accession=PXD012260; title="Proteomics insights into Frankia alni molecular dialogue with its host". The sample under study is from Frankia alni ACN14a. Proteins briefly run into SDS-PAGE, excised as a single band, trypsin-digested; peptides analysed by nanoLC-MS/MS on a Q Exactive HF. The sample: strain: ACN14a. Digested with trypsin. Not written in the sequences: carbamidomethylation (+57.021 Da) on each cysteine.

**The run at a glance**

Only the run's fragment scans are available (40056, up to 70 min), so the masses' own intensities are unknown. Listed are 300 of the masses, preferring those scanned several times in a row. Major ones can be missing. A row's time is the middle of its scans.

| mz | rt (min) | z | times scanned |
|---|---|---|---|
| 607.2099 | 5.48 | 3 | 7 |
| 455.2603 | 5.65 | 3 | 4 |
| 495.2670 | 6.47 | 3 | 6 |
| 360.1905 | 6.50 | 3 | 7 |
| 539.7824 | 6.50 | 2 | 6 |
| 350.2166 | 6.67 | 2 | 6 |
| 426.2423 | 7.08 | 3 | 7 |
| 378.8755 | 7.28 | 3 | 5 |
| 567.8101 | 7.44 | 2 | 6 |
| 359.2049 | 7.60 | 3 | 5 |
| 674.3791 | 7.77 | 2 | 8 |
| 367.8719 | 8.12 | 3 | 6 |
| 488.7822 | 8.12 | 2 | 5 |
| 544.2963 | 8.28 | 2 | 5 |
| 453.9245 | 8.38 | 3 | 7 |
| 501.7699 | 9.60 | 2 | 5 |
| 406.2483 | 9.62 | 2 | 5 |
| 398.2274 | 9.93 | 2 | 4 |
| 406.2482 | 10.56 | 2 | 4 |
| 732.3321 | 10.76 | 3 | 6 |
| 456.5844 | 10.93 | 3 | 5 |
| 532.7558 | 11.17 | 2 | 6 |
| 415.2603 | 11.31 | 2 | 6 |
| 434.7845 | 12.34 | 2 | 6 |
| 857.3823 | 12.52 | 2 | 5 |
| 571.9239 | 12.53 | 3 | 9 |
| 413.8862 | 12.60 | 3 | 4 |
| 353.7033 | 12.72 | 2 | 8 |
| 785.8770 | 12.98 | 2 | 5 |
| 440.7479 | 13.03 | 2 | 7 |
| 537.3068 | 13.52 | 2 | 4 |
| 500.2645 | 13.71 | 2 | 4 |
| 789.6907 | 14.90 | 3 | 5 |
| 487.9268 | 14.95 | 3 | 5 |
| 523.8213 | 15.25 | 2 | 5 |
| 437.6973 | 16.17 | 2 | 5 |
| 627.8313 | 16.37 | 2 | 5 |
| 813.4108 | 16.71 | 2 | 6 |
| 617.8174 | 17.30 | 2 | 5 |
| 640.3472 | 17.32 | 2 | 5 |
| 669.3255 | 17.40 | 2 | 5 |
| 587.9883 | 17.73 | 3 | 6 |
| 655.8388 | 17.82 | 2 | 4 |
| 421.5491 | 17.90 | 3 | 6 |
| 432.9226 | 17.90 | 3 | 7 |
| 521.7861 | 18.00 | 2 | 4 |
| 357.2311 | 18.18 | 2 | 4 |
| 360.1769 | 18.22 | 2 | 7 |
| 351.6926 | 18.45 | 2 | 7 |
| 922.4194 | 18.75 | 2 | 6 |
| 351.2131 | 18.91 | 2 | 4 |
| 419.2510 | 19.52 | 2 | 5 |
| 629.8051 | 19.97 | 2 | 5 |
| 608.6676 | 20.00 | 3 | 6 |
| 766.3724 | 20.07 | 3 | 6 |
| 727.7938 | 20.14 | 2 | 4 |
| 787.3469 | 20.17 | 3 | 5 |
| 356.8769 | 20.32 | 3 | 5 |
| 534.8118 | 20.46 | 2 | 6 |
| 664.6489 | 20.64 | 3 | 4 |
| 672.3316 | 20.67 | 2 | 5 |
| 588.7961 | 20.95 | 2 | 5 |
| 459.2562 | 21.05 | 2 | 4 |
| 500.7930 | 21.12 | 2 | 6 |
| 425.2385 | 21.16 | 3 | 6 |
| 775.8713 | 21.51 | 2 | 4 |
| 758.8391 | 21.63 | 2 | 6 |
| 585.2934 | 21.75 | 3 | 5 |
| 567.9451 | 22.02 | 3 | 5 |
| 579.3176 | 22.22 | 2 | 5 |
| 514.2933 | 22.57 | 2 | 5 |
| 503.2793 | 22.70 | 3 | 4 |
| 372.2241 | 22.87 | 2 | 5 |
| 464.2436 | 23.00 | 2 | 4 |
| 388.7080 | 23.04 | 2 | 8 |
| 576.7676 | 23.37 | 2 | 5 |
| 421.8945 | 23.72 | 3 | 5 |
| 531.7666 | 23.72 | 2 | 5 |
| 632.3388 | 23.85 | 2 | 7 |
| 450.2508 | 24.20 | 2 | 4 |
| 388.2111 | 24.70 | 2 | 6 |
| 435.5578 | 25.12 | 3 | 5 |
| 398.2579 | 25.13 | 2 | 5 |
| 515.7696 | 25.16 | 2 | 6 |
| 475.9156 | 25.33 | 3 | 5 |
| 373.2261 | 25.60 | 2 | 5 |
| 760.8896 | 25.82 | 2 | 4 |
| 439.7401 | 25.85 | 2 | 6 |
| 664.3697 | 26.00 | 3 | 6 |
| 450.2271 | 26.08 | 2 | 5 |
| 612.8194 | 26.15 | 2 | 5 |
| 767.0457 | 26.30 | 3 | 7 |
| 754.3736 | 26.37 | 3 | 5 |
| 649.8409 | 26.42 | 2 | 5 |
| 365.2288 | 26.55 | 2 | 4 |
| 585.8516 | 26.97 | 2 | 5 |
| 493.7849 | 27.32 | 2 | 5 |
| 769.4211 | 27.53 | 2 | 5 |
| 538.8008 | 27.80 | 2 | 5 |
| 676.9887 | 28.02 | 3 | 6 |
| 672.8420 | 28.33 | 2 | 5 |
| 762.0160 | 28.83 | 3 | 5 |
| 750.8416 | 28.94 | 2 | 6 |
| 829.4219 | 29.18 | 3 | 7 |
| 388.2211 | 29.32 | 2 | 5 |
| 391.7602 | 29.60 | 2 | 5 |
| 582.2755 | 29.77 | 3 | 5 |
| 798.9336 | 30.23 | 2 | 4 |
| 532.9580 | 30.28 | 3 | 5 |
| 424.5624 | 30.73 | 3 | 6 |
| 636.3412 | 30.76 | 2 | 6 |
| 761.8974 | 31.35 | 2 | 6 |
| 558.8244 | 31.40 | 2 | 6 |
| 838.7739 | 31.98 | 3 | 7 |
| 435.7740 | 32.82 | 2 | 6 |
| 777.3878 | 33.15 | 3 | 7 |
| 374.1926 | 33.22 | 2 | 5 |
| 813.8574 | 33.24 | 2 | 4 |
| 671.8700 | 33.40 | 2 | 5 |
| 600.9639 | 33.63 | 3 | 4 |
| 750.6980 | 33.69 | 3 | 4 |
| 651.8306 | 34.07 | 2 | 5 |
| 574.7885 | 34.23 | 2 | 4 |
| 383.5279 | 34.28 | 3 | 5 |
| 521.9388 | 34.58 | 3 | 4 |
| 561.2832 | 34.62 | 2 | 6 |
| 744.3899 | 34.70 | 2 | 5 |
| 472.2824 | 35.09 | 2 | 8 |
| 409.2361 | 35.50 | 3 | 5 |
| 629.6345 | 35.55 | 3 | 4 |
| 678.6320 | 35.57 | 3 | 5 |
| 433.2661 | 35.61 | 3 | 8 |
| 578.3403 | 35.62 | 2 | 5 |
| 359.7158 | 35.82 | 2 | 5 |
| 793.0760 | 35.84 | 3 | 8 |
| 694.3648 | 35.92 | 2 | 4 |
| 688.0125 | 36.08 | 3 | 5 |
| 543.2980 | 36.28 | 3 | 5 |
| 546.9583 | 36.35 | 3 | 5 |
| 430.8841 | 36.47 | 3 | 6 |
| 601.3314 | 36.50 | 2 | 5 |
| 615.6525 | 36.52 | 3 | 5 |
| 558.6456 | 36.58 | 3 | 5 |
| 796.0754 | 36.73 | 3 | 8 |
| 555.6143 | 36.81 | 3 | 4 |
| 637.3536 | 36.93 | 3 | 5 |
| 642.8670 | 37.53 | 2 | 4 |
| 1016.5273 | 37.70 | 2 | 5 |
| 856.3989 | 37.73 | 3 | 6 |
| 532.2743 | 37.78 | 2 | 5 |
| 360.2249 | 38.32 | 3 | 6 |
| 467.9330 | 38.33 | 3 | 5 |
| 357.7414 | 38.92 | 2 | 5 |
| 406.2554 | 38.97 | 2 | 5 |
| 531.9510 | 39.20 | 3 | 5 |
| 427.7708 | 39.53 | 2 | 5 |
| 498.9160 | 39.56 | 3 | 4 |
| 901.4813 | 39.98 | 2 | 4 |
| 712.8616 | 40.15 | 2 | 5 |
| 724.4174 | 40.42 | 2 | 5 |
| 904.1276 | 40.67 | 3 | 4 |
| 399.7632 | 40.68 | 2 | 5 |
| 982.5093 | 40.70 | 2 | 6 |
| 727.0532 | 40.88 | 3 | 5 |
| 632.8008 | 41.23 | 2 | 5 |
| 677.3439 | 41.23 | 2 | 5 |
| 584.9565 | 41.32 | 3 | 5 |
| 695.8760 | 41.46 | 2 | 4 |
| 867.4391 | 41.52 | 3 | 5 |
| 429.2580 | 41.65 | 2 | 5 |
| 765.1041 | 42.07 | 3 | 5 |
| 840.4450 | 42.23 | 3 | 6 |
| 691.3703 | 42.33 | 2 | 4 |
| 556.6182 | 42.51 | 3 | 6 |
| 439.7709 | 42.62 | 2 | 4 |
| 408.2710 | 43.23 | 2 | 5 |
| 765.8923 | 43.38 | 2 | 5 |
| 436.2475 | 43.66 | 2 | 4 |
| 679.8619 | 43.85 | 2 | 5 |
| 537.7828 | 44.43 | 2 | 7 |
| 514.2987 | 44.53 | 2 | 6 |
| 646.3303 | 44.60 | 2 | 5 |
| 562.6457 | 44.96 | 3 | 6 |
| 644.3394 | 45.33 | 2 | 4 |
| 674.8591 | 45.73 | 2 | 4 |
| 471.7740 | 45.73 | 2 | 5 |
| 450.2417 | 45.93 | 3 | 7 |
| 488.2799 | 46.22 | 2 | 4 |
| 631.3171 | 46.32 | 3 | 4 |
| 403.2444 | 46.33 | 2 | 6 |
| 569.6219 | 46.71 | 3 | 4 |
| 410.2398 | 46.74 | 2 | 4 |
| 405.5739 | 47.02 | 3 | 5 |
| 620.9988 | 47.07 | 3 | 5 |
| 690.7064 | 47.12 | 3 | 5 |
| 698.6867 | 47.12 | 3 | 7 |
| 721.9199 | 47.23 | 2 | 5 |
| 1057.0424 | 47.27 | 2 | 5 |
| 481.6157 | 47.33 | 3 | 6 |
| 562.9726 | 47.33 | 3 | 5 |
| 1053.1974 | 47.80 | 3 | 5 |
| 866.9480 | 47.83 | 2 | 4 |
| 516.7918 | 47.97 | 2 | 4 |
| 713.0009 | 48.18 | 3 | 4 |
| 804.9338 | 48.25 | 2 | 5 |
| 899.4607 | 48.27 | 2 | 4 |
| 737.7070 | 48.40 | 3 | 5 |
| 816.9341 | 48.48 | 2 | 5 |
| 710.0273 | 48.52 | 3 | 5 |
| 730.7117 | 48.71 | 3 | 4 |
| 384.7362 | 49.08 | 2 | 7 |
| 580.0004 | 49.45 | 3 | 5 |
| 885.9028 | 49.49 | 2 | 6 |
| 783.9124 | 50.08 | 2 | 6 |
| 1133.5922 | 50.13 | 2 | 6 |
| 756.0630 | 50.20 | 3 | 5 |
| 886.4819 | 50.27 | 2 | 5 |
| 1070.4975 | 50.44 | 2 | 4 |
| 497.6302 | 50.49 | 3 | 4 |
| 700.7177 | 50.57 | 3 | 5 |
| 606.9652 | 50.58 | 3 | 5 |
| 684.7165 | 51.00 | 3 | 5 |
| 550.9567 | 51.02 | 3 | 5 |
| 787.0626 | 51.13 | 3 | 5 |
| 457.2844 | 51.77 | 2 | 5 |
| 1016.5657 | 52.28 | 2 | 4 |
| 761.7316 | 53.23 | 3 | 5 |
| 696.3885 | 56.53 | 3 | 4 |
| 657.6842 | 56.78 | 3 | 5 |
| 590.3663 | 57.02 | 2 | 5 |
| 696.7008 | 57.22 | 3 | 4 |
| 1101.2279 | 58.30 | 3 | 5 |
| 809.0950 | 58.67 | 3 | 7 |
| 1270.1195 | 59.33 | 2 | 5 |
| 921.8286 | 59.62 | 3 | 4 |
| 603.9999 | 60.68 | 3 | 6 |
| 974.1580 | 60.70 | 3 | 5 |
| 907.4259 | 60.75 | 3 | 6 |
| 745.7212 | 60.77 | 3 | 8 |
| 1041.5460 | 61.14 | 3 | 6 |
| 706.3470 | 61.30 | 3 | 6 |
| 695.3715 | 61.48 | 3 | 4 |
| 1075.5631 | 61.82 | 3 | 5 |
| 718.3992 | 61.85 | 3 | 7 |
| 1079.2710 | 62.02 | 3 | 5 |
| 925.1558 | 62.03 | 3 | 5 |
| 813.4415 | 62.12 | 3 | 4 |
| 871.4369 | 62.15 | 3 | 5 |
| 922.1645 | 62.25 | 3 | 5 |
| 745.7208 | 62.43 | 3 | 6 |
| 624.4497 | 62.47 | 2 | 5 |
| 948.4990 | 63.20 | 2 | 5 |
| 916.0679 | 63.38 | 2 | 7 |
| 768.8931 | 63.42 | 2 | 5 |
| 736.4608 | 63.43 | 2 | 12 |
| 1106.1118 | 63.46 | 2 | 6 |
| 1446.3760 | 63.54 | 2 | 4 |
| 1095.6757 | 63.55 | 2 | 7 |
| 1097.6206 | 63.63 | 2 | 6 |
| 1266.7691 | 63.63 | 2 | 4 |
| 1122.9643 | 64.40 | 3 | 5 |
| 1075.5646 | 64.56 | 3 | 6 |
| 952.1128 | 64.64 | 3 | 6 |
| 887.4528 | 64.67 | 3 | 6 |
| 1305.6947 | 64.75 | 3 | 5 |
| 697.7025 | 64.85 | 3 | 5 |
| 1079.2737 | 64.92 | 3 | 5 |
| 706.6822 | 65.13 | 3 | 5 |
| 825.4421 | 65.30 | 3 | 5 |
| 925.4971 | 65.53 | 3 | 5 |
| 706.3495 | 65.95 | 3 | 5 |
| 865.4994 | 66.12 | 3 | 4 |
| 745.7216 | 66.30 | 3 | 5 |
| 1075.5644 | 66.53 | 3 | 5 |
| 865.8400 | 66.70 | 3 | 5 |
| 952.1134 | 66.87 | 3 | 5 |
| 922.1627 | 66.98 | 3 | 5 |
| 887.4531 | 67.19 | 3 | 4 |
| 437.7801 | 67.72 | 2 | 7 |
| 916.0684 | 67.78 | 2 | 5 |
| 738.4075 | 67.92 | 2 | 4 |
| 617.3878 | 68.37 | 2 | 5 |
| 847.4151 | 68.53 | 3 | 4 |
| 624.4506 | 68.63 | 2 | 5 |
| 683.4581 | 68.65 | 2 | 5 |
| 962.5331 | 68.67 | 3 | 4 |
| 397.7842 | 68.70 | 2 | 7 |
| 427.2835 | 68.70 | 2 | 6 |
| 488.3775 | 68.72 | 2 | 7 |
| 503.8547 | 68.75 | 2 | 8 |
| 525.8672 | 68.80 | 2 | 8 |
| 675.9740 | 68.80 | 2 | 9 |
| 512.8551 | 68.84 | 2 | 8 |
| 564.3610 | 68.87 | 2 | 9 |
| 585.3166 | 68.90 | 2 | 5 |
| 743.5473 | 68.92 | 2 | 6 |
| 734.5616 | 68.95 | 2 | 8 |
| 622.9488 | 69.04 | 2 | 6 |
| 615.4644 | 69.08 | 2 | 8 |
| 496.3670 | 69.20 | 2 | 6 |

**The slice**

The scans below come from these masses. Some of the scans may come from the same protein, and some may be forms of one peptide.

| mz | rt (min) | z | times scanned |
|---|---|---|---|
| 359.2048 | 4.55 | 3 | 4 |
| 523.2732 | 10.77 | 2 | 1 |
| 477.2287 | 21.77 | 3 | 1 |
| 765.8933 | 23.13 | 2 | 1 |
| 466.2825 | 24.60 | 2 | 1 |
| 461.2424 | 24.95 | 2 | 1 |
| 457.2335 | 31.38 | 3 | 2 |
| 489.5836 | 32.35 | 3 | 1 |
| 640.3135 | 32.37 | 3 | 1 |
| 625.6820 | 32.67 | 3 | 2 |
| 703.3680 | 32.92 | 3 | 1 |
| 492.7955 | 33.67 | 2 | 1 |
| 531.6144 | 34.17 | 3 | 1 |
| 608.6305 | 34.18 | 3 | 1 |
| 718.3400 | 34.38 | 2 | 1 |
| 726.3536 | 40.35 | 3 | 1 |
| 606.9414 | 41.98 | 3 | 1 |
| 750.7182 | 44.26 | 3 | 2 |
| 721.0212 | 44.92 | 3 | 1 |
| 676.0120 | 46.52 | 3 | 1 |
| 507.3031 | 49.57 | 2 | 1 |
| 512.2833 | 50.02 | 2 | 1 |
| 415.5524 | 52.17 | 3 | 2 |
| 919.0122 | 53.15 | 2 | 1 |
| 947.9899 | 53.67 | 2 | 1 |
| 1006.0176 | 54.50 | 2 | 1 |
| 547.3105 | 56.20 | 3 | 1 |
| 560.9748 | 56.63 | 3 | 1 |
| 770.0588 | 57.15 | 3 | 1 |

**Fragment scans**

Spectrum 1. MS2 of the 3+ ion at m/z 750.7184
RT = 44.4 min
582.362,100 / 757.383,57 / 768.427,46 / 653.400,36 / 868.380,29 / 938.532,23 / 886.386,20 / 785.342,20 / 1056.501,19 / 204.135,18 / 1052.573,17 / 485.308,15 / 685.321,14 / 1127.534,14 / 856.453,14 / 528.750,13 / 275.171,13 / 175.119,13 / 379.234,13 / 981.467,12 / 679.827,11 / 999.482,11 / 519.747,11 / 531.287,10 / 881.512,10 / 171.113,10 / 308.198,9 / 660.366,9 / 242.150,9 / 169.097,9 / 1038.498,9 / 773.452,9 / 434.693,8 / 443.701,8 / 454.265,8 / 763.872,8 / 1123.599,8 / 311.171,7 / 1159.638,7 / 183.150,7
Peak assignments: none
Potential peptides: no reliable match

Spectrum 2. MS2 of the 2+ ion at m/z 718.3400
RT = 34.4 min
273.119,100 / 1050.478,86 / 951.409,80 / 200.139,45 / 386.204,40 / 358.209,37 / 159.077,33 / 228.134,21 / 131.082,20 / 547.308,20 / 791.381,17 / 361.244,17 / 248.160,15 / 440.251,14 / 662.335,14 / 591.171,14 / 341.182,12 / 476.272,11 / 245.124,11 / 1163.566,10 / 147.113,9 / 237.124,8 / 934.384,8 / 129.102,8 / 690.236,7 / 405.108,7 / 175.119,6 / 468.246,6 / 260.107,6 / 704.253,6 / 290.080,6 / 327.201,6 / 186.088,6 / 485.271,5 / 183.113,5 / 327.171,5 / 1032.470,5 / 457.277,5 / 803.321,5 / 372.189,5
Peak assignments:
129.102 y1-H2O
131.082 a2
147.113 y1
159.077 b2
186.088 internal AN
200.139 internal NI-CO
228.134 internal NI
245.124 a3
248.160 y2
260.107 internal VC
273.119 b3
290.080 internal CE
327.201 internal NIV
358.209 a4
361.244 y3
386.204 b4
405.108 internal CED
457.277 a5
468.246 b5-NH3
476.272 y4
485.271 b5
547.308 y5
662.335 y6
791.381 y7
934.384 y8-NH3
951.409 y8
1032.470 y9-H2O
1050.478 y9
1163.566 y10
Potential peptides:
* SANIVCEDADLTK (99%)
Source protein: Aldehyde dehydrogenase (FRAAL4196, Q0RI34)

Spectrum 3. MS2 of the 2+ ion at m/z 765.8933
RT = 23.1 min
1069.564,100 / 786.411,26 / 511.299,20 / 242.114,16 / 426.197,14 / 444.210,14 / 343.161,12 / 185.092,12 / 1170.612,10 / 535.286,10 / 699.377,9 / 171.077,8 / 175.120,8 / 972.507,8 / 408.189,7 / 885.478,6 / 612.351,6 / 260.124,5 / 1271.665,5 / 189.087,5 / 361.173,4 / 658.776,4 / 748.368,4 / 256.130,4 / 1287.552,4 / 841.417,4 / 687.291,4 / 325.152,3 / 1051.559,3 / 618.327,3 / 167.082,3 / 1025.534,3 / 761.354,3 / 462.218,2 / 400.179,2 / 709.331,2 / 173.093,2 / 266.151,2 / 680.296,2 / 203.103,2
Peak assignments: none
Potential peptides: no peptide assigned

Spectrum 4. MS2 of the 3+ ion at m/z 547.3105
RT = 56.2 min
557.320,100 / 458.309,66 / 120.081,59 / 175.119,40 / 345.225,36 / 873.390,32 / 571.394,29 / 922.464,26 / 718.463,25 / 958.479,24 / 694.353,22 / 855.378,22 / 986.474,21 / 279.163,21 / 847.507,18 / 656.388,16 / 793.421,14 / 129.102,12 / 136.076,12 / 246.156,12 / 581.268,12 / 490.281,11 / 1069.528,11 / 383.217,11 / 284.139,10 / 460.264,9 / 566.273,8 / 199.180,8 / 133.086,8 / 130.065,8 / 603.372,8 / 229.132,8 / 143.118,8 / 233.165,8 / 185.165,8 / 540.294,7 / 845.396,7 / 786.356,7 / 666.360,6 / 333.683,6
Peak assignments:
120.081 Imm-F
143.118 a2
175.119 y1
229.132 y2-NH3
246.156 y2
345.225 y3
458.309 y4
571.394 y5
581.268 b6
666.360 a7
694.353 b7
718.463 y6
793.421 b8
847.507 y7
922.464 b9
1069.528 b10
Potential peptides:
* LGTHGDLVEFLLVAR (99%)
Source protein: Trehalose synthase (Maltose alpha-D-glucosyltransferase) (FRAAL0625, Q0RT04)
Further peaks fit a co-eluting peptide: FRFDYGSIVPWVR, charge 3, m/z 547.96; its peaks: y3 460.264, y4 557.320, b4 566.273, y5 656.388, b6 786.356, b7 873.390, b8 986.474

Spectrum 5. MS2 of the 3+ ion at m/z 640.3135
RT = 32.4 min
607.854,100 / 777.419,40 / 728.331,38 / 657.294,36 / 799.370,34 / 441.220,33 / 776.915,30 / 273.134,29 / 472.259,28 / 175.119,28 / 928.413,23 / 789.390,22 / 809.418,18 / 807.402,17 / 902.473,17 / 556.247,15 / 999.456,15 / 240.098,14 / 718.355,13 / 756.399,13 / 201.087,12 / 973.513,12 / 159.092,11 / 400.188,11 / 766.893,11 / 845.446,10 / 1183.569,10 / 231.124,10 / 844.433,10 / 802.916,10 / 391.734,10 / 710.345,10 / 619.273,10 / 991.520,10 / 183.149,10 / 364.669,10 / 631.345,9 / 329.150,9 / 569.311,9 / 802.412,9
Peak assignments:
175.119 y1
201.087 internal AE
240.098 b2-H2O
329.150 y5^2
364.669 y6^2
400.188 y7^2
441.220 y3
556.247 y4
657.294 y5
710.345 y13^2
718.355 b6-H2O
728.331 y6
766.893 y14^2
789.390 b7-H2O
799.370 y7
807.402 b7
902.473 b8-H2O
928.413 y8
973.513 b9-H2O
991.520 b9
999.456 y9
1183.569 y11
Potential peptides:
* EQELHVALAEAATDHER (99%)
Source protein: ABC transporter ATP-binding subunit (FRAAL6277, Q0RCC6)

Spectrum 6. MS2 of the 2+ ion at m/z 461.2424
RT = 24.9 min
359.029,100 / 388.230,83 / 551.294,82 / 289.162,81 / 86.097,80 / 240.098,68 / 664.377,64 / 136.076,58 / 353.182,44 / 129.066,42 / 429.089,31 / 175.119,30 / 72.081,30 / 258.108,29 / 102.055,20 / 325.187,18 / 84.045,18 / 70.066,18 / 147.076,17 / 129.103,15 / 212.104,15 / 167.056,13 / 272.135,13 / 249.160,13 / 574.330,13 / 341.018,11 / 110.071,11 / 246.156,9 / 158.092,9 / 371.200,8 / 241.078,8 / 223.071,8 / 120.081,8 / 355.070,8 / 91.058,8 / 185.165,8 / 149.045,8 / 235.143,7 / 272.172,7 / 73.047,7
Peak assignments:
72.081 Imm-V
84.045 Imm-E-H2O
86.097 Imm-L/I
102.055 a1
136.076 Imm-Y
158.092 y1-NH3
175.119 y1
240.098 b2-H2O
258.108 b2
272.135 y3-NH3
289.162 y3
353.182 b3-H2O
371.200 y4-NH3
388.230 y4
551.294 y5
664.377 y6
Potential peptides:
* EQLYVGGR (99%)
Source protein: Aldehyde dehydrogenase (FRAAL4196, Q0RI34)

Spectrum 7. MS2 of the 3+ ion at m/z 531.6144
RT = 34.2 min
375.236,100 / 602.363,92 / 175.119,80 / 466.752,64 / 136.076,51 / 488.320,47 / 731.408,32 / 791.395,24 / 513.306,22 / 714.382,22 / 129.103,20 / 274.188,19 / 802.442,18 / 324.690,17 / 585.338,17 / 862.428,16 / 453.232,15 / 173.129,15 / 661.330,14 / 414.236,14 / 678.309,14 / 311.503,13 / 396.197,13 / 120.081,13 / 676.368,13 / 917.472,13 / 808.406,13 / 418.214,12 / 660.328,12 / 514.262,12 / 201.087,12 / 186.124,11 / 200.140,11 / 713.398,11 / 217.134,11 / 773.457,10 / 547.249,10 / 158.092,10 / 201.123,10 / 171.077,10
Peak assignments:
136.076 Imm-Y
158.092 y1-NH3
173.129 internal TV-CO
175.119 y1
186.124 internal GK
201.087 internal AE
201.123 internal TV
274.188 y2
375.236 y3
396.197 b7^2
414.236 b4
488.320 y4
513.306 b5
585.338 y5-NH3
602.363 y5
660.328 b12^2
676.368 b6
713.398 y6-H2O
714.382 y6-NH3
731.408 y6
791.395 b7
802.442 y7
862.428 b8
917.472 y8
Potential peptides:
* LGKDVYDAENITVR (99%)
Source protein: ABC transporter ATP-binding subunit (FRAAL6277, Q0RCC6)

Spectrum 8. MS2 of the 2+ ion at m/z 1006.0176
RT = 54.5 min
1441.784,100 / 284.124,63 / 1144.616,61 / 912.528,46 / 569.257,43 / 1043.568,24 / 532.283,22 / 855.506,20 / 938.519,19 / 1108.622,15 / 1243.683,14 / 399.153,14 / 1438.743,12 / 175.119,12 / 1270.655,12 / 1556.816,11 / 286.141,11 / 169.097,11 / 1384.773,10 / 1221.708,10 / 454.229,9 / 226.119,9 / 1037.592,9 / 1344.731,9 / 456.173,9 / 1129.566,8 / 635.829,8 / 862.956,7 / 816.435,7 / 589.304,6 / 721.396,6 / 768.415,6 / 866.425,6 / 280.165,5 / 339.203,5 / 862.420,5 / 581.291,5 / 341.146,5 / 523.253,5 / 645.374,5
Peak assignments:
169.097 internal PA
175.119 y1
284.124 internal DPA
286.141 b3
341.146 internal GDPA
399.153 internal DPAD
454.229 b5
532.283 y5
569.257 b6
581.291 internal PADPTV
645.374 y6
721.396 y14^2
855.506 y8
862.956 y17^2
866.425 b9
912.528 y9
1043.568 y10
1144.616 y11
1243.683 y12
1344.731 y13
1441.784 y14
1556.816 y15
Potential peptides:
* IGDPADPTVTMGPLISAAQR with an M+1 precursor (99%)
Source protein: Aldehyde dehydrogenase (FRAAL4196, Q0RI34)

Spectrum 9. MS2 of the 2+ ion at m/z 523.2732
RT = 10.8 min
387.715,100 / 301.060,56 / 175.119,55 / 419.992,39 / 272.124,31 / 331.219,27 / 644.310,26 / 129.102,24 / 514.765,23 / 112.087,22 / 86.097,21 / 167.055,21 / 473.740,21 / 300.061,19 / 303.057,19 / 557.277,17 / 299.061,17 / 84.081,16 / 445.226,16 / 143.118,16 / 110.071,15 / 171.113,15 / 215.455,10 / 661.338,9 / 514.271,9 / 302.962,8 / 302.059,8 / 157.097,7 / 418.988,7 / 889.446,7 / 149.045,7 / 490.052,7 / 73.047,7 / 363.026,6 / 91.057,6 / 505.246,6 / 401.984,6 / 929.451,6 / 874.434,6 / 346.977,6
Peak assignments:
86.097 Imm-L/I
112.087 Imm-R-NH3
129.102 a2
157.097 b2
175.119 y1
272.124 b3
331.219 y2
387.715 y7^2
445.226 y8^2
473.740 y9^2
514.271 prec-H2O^2
514.765 prec-NH3^2
557.277 y5-NH3
644.310 y6-NH3
661.338 y6
889.446 y8
929.451 y9-NH3
Potential peptides:
* VGDLSGGERR (99%)
Source protein: ABC transporter ATP-binding subunit (FRAAL6277, Q0RCC6)

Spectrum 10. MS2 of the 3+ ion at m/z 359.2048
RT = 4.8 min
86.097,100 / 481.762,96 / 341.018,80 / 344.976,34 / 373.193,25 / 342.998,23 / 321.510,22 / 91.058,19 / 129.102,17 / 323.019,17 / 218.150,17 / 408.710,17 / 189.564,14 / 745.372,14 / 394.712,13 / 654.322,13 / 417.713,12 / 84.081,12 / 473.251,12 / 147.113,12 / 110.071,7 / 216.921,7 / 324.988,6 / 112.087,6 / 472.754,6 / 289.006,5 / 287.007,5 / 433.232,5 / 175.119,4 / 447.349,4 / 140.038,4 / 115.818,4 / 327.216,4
Peak assignments: none
Potential peptides: unidentified

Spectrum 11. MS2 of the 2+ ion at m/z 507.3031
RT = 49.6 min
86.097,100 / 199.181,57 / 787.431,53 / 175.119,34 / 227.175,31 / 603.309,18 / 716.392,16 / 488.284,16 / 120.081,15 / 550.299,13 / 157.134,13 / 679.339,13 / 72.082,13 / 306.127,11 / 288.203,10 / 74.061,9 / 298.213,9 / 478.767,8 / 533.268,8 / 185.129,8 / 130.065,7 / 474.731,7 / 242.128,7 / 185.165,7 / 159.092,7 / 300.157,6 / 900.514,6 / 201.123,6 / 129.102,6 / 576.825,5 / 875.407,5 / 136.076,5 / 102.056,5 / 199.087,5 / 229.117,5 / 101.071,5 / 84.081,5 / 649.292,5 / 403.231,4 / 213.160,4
Peak assignments:
86.097 Imm-L/I
102.056 Imm-E
157.134 internal LA-CO
175.119 y1
185.129 internal LA
199.181 a2
201.123 internal LD-CO
227.175 b2
229.117 internal LD
288.203 y2
298.213 b3
300.157 internal ALD
488.284 y4
603.309 y5
716.392 y6
787.431 y7
900.514 y8
Potential peptides:
* LLALDAELR (99%)
Source protein: ABC transporter ATP-binding subunit (FRAAL6277, Q0RCC6)

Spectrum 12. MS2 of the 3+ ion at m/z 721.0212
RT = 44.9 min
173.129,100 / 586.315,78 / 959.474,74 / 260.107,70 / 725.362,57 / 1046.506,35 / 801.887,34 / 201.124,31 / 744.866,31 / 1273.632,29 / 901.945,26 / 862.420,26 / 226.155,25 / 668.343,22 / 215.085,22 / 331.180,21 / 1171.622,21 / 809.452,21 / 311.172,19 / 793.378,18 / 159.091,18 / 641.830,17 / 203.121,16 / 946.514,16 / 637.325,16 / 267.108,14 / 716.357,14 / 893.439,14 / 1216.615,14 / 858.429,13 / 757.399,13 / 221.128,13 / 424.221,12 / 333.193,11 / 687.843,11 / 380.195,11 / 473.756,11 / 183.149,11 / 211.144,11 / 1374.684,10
Peak assignments:
173.129 internal SL-CO
201.124 internal SL
260.107 b3
424.221 y4
637.325 y13^2
668.343 y6
687.843 y14^2
716.357 y15^2
725.362 y7
744.866 y16^2
793.378 y17-NH3^2
801.887 y17^2
858.429 y18^2
862.420 y8
893.439 y19-NH3^2
901.945 y19^2
959.474 y9
1046.506 y10
1216.615 y12
1273.632 y13
1374.684 y14
Potential peptides:
* AGMVSLNGGTGGLSPHGPFGGYK (99%)
Source protein: Aldehyde dehydrogenase (FRAAL4196, Q0RI34)

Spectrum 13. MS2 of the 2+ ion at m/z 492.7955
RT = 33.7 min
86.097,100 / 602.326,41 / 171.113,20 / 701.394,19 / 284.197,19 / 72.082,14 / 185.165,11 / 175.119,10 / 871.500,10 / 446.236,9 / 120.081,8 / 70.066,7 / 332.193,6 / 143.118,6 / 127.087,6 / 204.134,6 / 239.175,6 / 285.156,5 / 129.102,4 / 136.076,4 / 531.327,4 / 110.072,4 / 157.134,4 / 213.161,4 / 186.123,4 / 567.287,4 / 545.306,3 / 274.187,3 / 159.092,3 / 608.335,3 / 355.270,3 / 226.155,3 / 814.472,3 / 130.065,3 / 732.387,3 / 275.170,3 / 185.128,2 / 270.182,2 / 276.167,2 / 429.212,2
Peak assignments:
72.082 Imm-V
86.097 Imm-L/I
129.102 y1-H2O
143.118 a2
171.113 b2
185.165 internal LV-CO
186.123 y2-H2O
204.134 y2
213.161 internal LV
270.182 internal GLV
275.170 y3
284.197 b3
332.193 y4
429.212 y5-NH3
446.236 y5
545.306 y6
602.326 y7
701.394 y8
814.472 y9
871.500 y10
Potential peptides:
* IGLVGVNGAGK (99%)
Source protein: ABC transporter ATP-binding subunit (FRAAL6277, Q0RCC6)

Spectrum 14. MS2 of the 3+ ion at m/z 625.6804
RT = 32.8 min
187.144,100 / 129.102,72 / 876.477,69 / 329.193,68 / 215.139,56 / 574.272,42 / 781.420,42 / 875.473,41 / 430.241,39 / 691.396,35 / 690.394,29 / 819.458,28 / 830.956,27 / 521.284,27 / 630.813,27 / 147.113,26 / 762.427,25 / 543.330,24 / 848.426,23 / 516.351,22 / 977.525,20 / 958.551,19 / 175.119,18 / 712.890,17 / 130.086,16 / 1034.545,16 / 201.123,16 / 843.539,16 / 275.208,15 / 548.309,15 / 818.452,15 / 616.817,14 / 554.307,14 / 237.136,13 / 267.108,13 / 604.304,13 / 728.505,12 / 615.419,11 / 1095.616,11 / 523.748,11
Peak assignments:
129.102 y1-H2O
130.086 y1-NH3
147.113 y1
187.144 a2
201.123 internal SI
215.139 b2
237.136 internal VH
267.108 internal HE
275.208 y2
516.351 y5
521.284 y14^3
548.309 y10^2
554.307 y15^3
574.272 b10^2
615.419 y6
630.813 b11^2
712.890 y13^2
728.505 y7
781.420 y14^2
830.956 y15^2
958.551 y9
1095.616 y10
Potential peptides:
* TLVHESIHDDLVAGLKK (99%)
Source protein: Aldehyde dehydrogenase (FRAAL4196, Q0RI34)
Further peaks fit a co-eluting peptide: GASGTGGAFLTPGR, charge 2, m/z 624.82; its peaks: y1 175.119, y3 329.193, y4 430.241, y6 690.394, y8 818.452, y9 875.473

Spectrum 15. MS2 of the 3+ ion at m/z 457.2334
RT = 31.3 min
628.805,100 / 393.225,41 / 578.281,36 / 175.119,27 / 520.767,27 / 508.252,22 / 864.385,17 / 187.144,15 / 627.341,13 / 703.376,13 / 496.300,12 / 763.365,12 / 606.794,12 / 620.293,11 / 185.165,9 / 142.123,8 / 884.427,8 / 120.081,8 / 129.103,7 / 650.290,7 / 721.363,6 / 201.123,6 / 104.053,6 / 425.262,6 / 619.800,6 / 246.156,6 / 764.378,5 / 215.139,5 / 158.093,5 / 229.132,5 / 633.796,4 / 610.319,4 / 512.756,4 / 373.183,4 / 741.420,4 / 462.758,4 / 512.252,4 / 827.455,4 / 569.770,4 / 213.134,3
Peak assignments:
120.081 Imm-F
158.093 y1-NH3
175.119 y1
187.144 a2
215.139 b2
229.132 y2-NH3
246.156 y2
373.183 b6-H2O^2
393.225 y3
508.252 y4
512.252 y8-NH3^2
512.756 y8-NH3^2 isotope
520.767 y8^2
569.770 y9-NH3^2
578.281 y9^2
619.800 y10-H2O^2
620.293 y10-NH3^2
628.805 y10^2
721.363 y6
884.427 y7
Potential peptides:
* ITDRYNVDFAR (99%)
Source protein: Oxidoreductase (FRAAL2477, Q0RMX0)

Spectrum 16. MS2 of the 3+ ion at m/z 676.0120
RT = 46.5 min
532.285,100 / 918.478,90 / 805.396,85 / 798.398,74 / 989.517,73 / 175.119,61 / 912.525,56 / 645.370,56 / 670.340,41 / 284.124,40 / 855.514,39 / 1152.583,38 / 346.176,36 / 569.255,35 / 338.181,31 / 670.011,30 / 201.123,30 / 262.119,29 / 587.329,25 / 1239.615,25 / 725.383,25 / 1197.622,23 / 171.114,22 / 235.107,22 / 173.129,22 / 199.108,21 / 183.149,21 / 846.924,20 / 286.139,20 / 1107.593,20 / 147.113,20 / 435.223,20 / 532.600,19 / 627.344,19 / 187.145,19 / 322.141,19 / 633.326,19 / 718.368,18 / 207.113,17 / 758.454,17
Peak assignments:
171.114 b2
175.119 y1
284.124 internal DPA
286.139 b3
532.285 y5
569.255 b6
645.370 y6
670.011 prec-H2O^3
670.340 prec-NH3^3
758.454 y7
855.514 y8
912.525 y9
Potential peptides:
* IGDPADPTVTM[Oxidation]GPLISAAQR (90%)
Source protein: Aldehyde dehydrogenase (FRAAL4196, Q0RI34)
Further peaks fit a co-eluting peptide: LSYALSDEDLVK, charge 2, m/z 676.85; its peaks: y1 147.113, b2 201.123, b4 435.223, y6 718.368, y7 805.396, y8 918.478, y9 989.517, y10 1152.583, y11 1239.615

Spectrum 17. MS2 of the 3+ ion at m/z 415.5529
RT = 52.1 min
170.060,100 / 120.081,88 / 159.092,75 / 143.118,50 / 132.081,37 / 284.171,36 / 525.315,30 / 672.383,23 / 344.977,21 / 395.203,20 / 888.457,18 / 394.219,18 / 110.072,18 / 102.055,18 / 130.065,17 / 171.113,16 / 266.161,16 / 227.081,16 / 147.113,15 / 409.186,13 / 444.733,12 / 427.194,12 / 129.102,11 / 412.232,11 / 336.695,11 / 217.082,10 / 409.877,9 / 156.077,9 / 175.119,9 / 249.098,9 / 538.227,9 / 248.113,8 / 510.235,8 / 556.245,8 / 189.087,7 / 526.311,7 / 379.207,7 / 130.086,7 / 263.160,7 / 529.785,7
Peak assignments:
102.055 Imm-E
110.072 Imm-H
120.081 Imm-F
129.102 y1-H2O
130.086 y1-NH3
143.118 internal GL-CO
147.113 y1
159.092 Imm-W
171.113 internal GL
189.087 internal SE-CO
217.082 internal SE
263.160 y4^2
266.161 y2-H2O
284.171 y2
336.695 y5^2
379.207 internal LQH
394.219 y3-H2O
395.203 y3-NH3
409.877 prec-NH3^3
412.232 y3
444.733 y7^2
525.315 y4
529.785 y9^2
672.383 y5
888.457 y7
Potential peptides:
* WGLSEFLQHK (99%)
Source protein: Aldehyde dehydrogenase (FRAAL4196, Q0RI34)

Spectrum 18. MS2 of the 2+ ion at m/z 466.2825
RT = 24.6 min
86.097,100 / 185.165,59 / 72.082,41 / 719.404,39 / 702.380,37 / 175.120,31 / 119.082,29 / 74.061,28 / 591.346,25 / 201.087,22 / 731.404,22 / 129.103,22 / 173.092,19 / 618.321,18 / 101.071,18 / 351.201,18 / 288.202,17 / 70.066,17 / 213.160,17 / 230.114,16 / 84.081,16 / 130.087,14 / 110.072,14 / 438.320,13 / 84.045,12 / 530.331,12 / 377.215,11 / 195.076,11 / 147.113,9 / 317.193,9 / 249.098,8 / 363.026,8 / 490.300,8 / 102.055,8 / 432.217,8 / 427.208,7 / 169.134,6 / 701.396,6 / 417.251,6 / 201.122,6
Peak assignments:
72.082 Imm-V
74.061 Imm-T
84.045 Imm-Q-NH3
86.097 Imm-L/I
101.071 Imm-Q
175.120 y1
185.165 a2
213.160 b2
230.114 internal QT
351.201 y6-H2O^2
377.215 y3
490.300 y4
591.346 y5
701.396 y6-H2O
702.380 y6-NH3
719.404 y6
Potential peptides:
* LVQTLTTR (99%)
Source protein: IclR-family transcriptional regulator (FRAAL5478, Q0REJ7)

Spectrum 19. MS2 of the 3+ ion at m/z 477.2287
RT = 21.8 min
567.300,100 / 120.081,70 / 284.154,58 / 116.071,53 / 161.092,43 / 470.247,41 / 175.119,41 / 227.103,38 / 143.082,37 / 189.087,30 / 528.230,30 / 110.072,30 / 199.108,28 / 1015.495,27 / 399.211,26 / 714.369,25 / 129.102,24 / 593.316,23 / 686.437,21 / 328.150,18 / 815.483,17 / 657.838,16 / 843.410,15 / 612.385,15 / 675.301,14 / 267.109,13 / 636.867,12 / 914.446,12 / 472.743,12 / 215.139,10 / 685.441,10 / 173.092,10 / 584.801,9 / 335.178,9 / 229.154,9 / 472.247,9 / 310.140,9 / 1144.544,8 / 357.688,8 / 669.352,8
Peak assignments:
110.072 Imm-H
120.081 Imm-F
161.092 a2
173.092 internal TA
175.119 y1
189.087 b2
199.108 internal TP
227.103 internal PE
284.154 y5^2
310.140 internal TPE-H2O
328.150 internal TPE
357.688 y6^2
399.211 y3
470.247 y4
528.230 internal PETAE
567.300 y5
675.301 internal PETAEF
714.369 y6
843.410 y7
914.446 y8
1015.495 y9
1144.544 y10
Potential peptides:
* STPETAEFPASHR (99%)
Source protein: Oxidoreductase (FRAAL2477, Q0RMX0)

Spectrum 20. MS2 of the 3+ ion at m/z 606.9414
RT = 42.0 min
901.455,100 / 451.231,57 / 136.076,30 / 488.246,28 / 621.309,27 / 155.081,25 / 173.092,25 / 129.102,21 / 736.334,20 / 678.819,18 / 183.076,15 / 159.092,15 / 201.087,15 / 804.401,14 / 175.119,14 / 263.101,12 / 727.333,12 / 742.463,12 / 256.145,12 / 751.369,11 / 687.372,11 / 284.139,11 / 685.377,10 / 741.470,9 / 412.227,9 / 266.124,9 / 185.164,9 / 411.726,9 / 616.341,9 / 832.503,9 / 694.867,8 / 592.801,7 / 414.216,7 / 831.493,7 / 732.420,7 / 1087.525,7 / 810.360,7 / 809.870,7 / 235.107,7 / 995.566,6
Peak assignments:
155.081 internal GP
159.092 Imm-W
173.092 a2
175.119 y1
183.076 b2-H2O
201.087 b2
235.107 internal FD-CO
256.145 internal PW-CO
263.101 internal FD
284.139 internal PW
414.216 internal PGMK
451.231 y8^2
488.246 y4
592.801 y10^2
616.341 y5
621.309 y11^2
678.819 y12^2
727.333 y13-H2O^2
736.334 y13^2
804.401 y7
809.870 y14^2
901.455 y8
1087.525 y9
Potential peptides:
* EAFDDGPWPGMKPSER (99%)
Source protein: Aldehyde dehydrogenase (FRAAL4196, Q0RI34)

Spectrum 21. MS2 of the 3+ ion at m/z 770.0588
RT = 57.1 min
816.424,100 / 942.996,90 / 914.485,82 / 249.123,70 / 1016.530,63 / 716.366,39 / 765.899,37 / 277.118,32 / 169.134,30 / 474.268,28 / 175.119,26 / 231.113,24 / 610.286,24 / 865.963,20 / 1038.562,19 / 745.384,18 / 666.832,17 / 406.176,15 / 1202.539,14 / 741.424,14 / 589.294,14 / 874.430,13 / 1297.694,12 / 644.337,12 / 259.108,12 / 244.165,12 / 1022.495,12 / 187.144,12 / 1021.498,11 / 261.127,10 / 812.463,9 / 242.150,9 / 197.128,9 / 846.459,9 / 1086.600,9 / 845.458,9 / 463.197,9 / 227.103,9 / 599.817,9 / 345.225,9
Peak assignments:
169.134 internal PV-CO
175.119 y1
197.128 internal PV
249.123 a2
259.108 b2-H2O
277.118 b2
345.225 y3
406.176 b3-H2O
463.197 b4-H2O
474.268 y4
589.294 y5
610.286 y10^2
666.832 y11^2
716.366 y12^2
765.899 y13^2
816.424 y14^2
865.963 y15^2
914.485 y16^2
942.996 y17^2
1016.530 y18^2
1202.539 y10-NH3
Potential peptides:
* EFFGPVTVVIPFRDDDEAVR (99%)
Source protein: Aldehyde dehydrogenase (FRAAL4196, Q0RI34)

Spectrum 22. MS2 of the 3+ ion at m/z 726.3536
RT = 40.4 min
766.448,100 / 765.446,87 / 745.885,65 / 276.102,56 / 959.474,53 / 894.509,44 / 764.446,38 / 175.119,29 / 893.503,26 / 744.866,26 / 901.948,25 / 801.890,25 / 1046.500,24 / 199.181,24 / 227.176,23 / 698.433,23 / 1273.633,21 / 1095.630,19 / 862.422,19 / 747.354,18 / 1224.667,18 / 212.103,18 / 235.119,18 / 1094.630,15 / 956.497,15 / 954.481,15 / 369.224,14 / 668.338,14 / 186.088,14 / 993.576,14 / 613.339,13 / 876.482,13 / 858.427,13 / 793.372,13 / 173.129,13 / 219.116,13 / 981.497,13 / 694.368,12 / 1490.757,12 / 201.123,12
Compared with scan 12, this peptide measures about 16.00 Da heavier. Shared peaks include that scan's y8, y9, y10, y13, y16^2, y17^2, y18^2 and y19^2. Shifted by that mass: that scan's b3 to 276.102.
Peak assignments:
212.103 b3-CH4SO
276.102 b3
668.338 y6
744.866 y16^2
793.372 y17-NH3^2
801.890 y17^2
858.427 y18^2
862.422 y8
901.948 y19^2
959.474 y9
1046.500 y10
1273.633 y13
Potential peptides:
* AGM[Oxidation]VSLNGGTGGLSPHGPFGGYK (90%)
Source protein: Aldehyde dehydrogenase (FRAAL4196, Q0RI34)

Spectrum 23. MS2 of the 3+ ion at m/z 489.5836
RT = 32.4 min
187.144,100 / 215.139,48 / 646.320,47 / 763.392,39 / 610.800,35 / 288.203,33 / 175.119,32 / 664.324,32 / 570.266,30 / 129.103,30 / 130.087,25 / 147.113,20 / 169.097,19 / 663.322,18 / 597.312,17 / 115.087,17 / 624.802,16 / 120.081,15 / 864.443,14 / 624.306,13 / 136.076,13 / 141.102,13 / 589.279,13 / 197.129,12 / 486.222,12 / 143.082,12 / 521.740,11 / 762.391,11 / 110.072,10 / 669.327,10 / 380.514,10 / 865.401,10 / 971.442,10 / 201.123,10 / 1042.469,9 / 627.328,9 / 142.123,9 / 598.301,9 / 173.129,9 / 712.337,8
Peak assignments:
110.072 Imm-H
175.119 y1
187.144 a2
197.129 b2-H2O
215.139 b2
380.514 y10^3
486.222 y8^2
521.740 y9^2
570.266 y10^2
597.312 y5
712.337 y6
971.442 y8
1042.469 y9
Potential peptides:
* TILPAMQDHGVER (99%)
Source protein: Nucleoside-diphosphate-sugar epimerases (FRAAL4004, Q0RIM2)

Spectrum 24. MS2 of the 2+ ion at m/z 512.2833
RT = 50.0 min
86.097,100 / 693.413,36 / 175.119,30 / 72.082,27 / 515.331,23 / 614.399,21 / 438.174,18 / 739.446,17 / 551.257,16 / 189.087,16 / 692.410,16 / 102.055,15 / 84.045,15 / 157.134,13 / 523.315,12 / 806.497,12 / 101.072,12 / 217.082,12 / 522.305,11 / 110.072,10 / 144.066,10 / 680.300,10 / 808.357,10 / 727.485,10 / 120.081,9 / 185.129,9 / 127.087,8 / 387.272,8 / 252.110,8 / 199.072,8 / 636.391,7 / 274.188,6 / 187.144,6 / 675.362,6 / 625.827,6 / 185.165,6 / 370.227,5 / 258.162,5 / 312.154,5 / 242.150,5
Peak assignments:
72.082 Imm-V
175.119 y1
Potential peptides:
* VAGKTGTAYR (15%)
* QLM[Oxidation]IALYR (15%)
* anything else (70%)

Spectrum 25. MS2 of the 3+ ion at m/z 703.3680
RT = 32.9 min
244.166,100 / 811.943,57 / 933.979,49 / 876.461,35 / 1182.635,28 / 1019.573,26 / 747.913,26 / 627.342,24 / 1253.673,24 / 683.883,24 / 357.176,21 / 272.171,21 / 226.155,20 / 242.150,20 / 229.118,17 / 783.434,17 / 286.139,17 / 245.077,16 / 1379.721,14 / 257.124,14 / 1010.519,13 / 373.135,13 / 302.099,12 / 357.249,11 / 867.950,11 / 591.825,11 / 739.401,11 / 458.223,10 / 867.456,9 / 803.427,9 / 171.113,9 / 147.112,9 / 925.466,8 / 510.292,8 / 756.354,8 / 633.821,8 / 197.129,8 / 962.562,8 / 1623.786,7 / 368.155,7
Peak assignments:
147.112 y1
171.113 internal GL
226.155 y2-H2O
229.118 internal LD
242.150 b3
244.166 y2
245.077 internal DE
257.124 internal GAQ
286.139 internal GLD
302.099 internal DEG
357.176 b4
357.249 y3
373.135 internal DEGA
510.292 y10^2
591.825 y11^2
627.342 y12^2
683.883 y13^2
739.401 y14-NH3^2
747.913 y14^2
783.434 y15^2
803.427 y16-NH3^2
811.943 y16^2
867.456 y17-H2O^2
867.950 y17-NH3^2
876.461 y17^2
925.466 y18-NH3^2
933.979 y18^2
962.562 y9
1010.519 y20-NH3^2
1019.573 y10
1182.635 y11
1253.673 y12
Potential peptides:
* AGLDEGAQLAYGGGRPTHLPK (99%)
Source protein: Aldehyde dehydrogenase (FRAAL4196, Q0RI34)

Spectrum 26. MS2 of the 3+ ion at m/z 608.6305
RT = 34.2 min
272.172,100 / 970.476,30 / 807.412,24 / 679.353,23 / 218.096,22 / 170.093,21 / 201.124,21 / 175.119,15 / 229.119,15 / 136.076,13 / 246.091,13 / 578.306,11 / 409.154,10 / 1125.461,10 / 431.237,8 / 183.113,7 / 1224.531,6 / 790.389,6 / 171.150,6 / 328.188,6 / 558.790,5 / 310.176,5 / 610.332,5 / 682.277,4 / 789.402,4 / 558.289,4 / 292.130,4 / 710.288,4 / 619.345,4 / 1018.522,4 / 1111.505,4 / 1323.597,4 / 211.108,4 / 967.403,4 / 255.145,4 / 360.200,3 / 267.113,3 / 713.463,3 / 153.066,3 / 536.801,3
Peak assignments:
175.119 y1
201.124 a2
211.108 b2-H2O
229.119 b2
255.145 y2-NH3
272.172 y2
310.176 b3-H2O
328.188 b3
Potential peptides:
* EVVVGTGAEHEWAADPR with an M+1 precursor (80%)
* anything else (20%)
Source protein: ABC transporter ATP-binding subunit (FRAAL6277, Q0RCC6), if the peptide is right

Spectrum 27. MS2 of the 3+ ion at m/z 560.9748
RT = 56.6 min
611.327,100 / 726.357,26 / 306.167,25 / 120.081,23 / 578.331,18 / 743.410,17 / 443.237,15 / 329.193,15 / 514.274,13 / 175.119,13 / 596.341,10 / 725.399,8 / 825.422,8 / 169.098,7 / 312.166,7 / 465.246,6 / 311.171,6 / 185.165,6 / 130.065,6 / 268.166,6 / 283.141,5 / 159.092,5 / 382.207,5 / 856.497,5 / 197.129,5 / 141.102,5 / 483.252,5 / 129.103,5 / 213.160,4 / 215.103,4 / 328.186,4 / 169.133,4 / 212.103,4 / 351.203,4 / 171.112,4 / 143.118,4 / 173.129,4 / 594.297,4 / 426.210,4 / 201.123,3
Peak assignments:
120.081 Imm-F
141.102 internal PA-CO
143.118 internal VA-CO
169.098 internal PA
169.133 internal PV-CO
171.112 internal VA
175.119 y1
185.165 internal LV-CO
197.129 internal PV
212.103 b2
213.160 internal LV
215.103 internal VD
268.166 internal PVA
283.141 internal PAN
306.167 y6^2
311.171 b3
312.166 y3-NH3
328.186 internal LVD
329.193 y3
382.207 b4
426.210 y4-NH3
443.237 y4
465.246 b5-H2O
483.252 b5
514.274 y5
578.331 b6-H2O
594.297 y6-NH3
596.341 b6
611.327 y6
725.399 b7-H2O
726.357 y7
743.410 b7
825.422 y8
856.497 b8
Potential peptides:
* NPVATLFLVDPANPGR (99%)
Source protein: Oxidoreductase (FRAAL2477, Q0RMX0)

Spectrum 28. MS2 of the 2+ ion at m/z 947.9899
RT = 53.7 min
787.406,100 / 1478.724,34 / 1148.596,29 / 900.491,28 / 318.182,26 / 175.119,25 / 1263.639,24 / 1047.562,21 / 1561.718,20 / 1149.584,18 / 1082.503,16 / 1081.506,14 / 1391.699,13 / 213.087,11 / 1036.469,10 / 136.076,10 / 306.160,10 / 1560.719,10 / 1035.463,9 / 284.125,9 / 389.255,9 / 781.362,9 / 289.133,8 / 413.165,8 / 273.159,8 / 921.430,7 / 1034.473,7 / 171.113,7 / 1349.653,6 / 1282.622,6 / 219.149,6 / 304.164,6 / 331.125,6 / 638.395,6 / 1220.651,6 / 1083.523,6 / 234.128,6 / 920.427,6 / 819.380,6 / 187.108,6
Peak assignments:
171.113 b2
175.119 y1
187.108 internal VS
304.164 internal GFV
318.182 b3
331.125 internal SQD
787.406 y8
900.491 y9
1047.562 y10
1263.639 y12
1391.699 y13
1478.724 y14
Potential peptides:
* IGFVSQDTFLPSATQGAR (99%)
Source protein: Leucine-binding protein domain-containing protein (FRAAL3097, Q0RL64)

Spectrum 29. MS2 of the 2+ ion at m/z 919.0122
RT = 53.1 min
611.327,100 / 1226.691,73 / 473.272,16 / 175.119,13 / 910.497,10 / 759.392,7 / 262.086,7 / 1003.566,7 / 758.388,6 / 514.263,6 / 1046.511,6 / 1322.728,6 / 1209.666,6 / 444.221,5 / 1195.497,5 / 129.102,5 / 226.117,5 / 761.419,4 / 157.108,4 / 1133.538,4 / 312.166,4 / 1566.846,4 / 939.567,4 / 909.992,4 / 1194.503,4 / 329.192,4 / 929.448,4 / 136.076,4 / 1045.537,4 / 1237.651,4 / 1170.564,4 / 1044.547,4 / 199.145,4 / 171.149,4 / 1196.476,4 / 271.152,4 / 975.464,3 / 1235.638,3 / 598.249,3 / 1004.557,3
Against scan 27, this peptide measures about 156.11 Da heavier. The peaks in common include scan 27's y1, y3 and y6.
Peak assignments:
157.108 y1-H2O
175.119 y1
271.152 b2
312.166 y3-NH3
329.192 y3
611.327 y6
909.992 prec-H2O^2
910.497 prec-NH3^2
1209.666 b11-NH3
1226.691 b11
1566.846 y15
Potential peptides:
* RNPVATLFLVDPANPGR (90%)
Source protein: Oxidoreductase (FRAAL2477, Q0RMX0)

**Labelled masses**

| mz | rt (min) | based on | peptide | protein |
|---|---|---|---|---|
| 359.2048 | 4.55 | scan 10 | unknown | - |
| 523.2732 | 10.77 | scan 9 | VGDLSGGERR | ABC transporter ATP-binding subunit (Q0RCC6) |
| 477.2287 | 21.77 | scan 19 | STPETAEFPASHR | Oxidoreductase (Q0RMX0) |
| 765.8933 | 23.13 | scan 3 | unknown | - |
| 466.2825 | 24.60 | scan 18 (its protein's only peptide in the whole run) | LVQTLTTR | IclR-family transcriptional regulator (Q0REJ7) (rests on one peptide) |
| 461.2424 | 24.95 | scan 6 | EQLYVGGR | Aldehyde dehydrogenase (Q0RI34) |
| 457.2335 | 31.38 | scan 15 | ITDRYNVDFAR | Oxidoreductase (Q0RMX0) |
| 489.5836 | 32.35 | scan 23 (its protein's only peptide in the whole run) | TILPAMQDHGVER | Nucleoside-diphosphate-sugar epimerases (Q0RIM2) (rests on one peptide) |
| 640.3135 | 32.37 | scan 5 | EQELHVALAEAATDHER | ABC transporter ATP-binding subunit (Q0RCC6) |
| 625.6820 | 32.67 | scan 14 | TLVHESIHDDLVAGLKK | Aldehyde dehydrogenase (Q0RI34) |
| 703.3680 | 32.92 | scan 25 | AGLDEGAQLAYGGGRPTHLPK | Aldehyde dehydrogenase (Q0RI34) |
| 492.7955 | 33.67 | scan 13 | IGLVGVNGAGK | ABC transporter ATP-binding subunit (Q0RCC6) |
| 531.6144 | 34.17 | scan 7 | LGKDVYDAENITVR | ABC transporter ATP-binding subunit (Q0RCC6) |
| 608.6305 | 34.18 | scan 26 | EVVVGTGAEHEWAADPR with an M+1 precursor (uncertain) | ABC transporter ATP-binding subunit (Q0RCC6), if the peptide is right |
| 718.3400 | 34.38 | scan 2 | SANIVCEDADLTK | Aldehyde dehydrogenase (Q0RI34) |
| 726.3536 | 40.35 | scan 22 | AGM[Oxidation]VSLNGGTGGLSPHGPFGGYK | Aldehyde dehydrogenase (Q0RI34) |
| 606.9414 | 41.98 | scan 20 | EAFDDGPWPGMKPSER | Aldehyde dehydrogenase (Q0RI34) |
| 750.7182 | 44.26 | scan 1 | unknown | - |
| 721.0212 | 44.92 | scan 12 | AGMVSLNGGTGGLSPHGPFGGYK | Aldehyde dehydrogenase (Q0RI34) |
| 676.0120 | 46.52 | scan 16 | IGDPADPTVTM[Oxidation]GPLISAAQR | Aldehyde dehydrogenase (Q0RI34) |
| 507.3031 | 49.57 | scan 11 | LLALDAELR | ABC transporter ATP-binding subunit (Q0RCC6) |
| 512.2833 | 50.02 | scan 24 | VAGKTGTAYR (only a guess) | - |
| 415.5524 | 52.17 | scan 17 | WGLSEFLQHK | Aldehyde dehydrogenase (Q0RI34) |
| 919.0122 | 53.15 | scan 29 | RNPVATLFLVDPANPGR | Oxidoreductase (Q0RMX0) |
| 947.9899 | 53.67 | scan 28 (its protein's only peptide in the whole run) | IGFVSQDTFLPSATQGAR | Leucine-binding protein domain-containing protein (Q0RL64) (rests on one peptide) |
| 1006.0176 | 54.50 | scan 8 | IGDPADPTVTMGPLISAAQR with an M+1 precursor | Aldehyde dehydrogenase (Q0RI34) |
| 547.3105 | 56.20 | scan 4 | LGTHGDLVEFLLVAR | Trehalose synthase (Maltose alpha-D-glucosyltransferase) (Q0RT04) |
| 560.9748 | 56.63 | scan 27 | NPVATLFLVDPANPGR | Oxidoreductase (Q0RMX0) |
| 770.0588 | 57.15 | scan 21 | EFFGPVTVVIPFRDDDEAVR | Aldehyde dehydrogenase (Q0RI34) |

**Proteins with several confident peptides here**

- Scans 2, 6, 8, 12, 14, 16, 17, 20, 21, 22 and 25: 9 peptides of Aldehyde dehydrogenase (FRAAL4196, Q0RI34). These scans cover residues 5-12, 53-68, 261-273, 296-312, 319-338, 347-367, 389-408, 438-460 and 471-480 of its 489 residues.
- Scans 5, 7, 9, 11 and 13: 5 peptides of ABC transporter ATP-binding subunit (FRAAL6277, Q0RCC6). These scans cover residues 279-292, 312-322, 403-412 and 608-633 of its 655 residues. Scan 26 may belong here too.
- Scans 15, 19, 27 and 29: 4 peptides of Oxidoreductase (FRAAL2477, Q0RMX0). These scans cover residues 81-93, 143-159 and 181-191 of its 213 residues.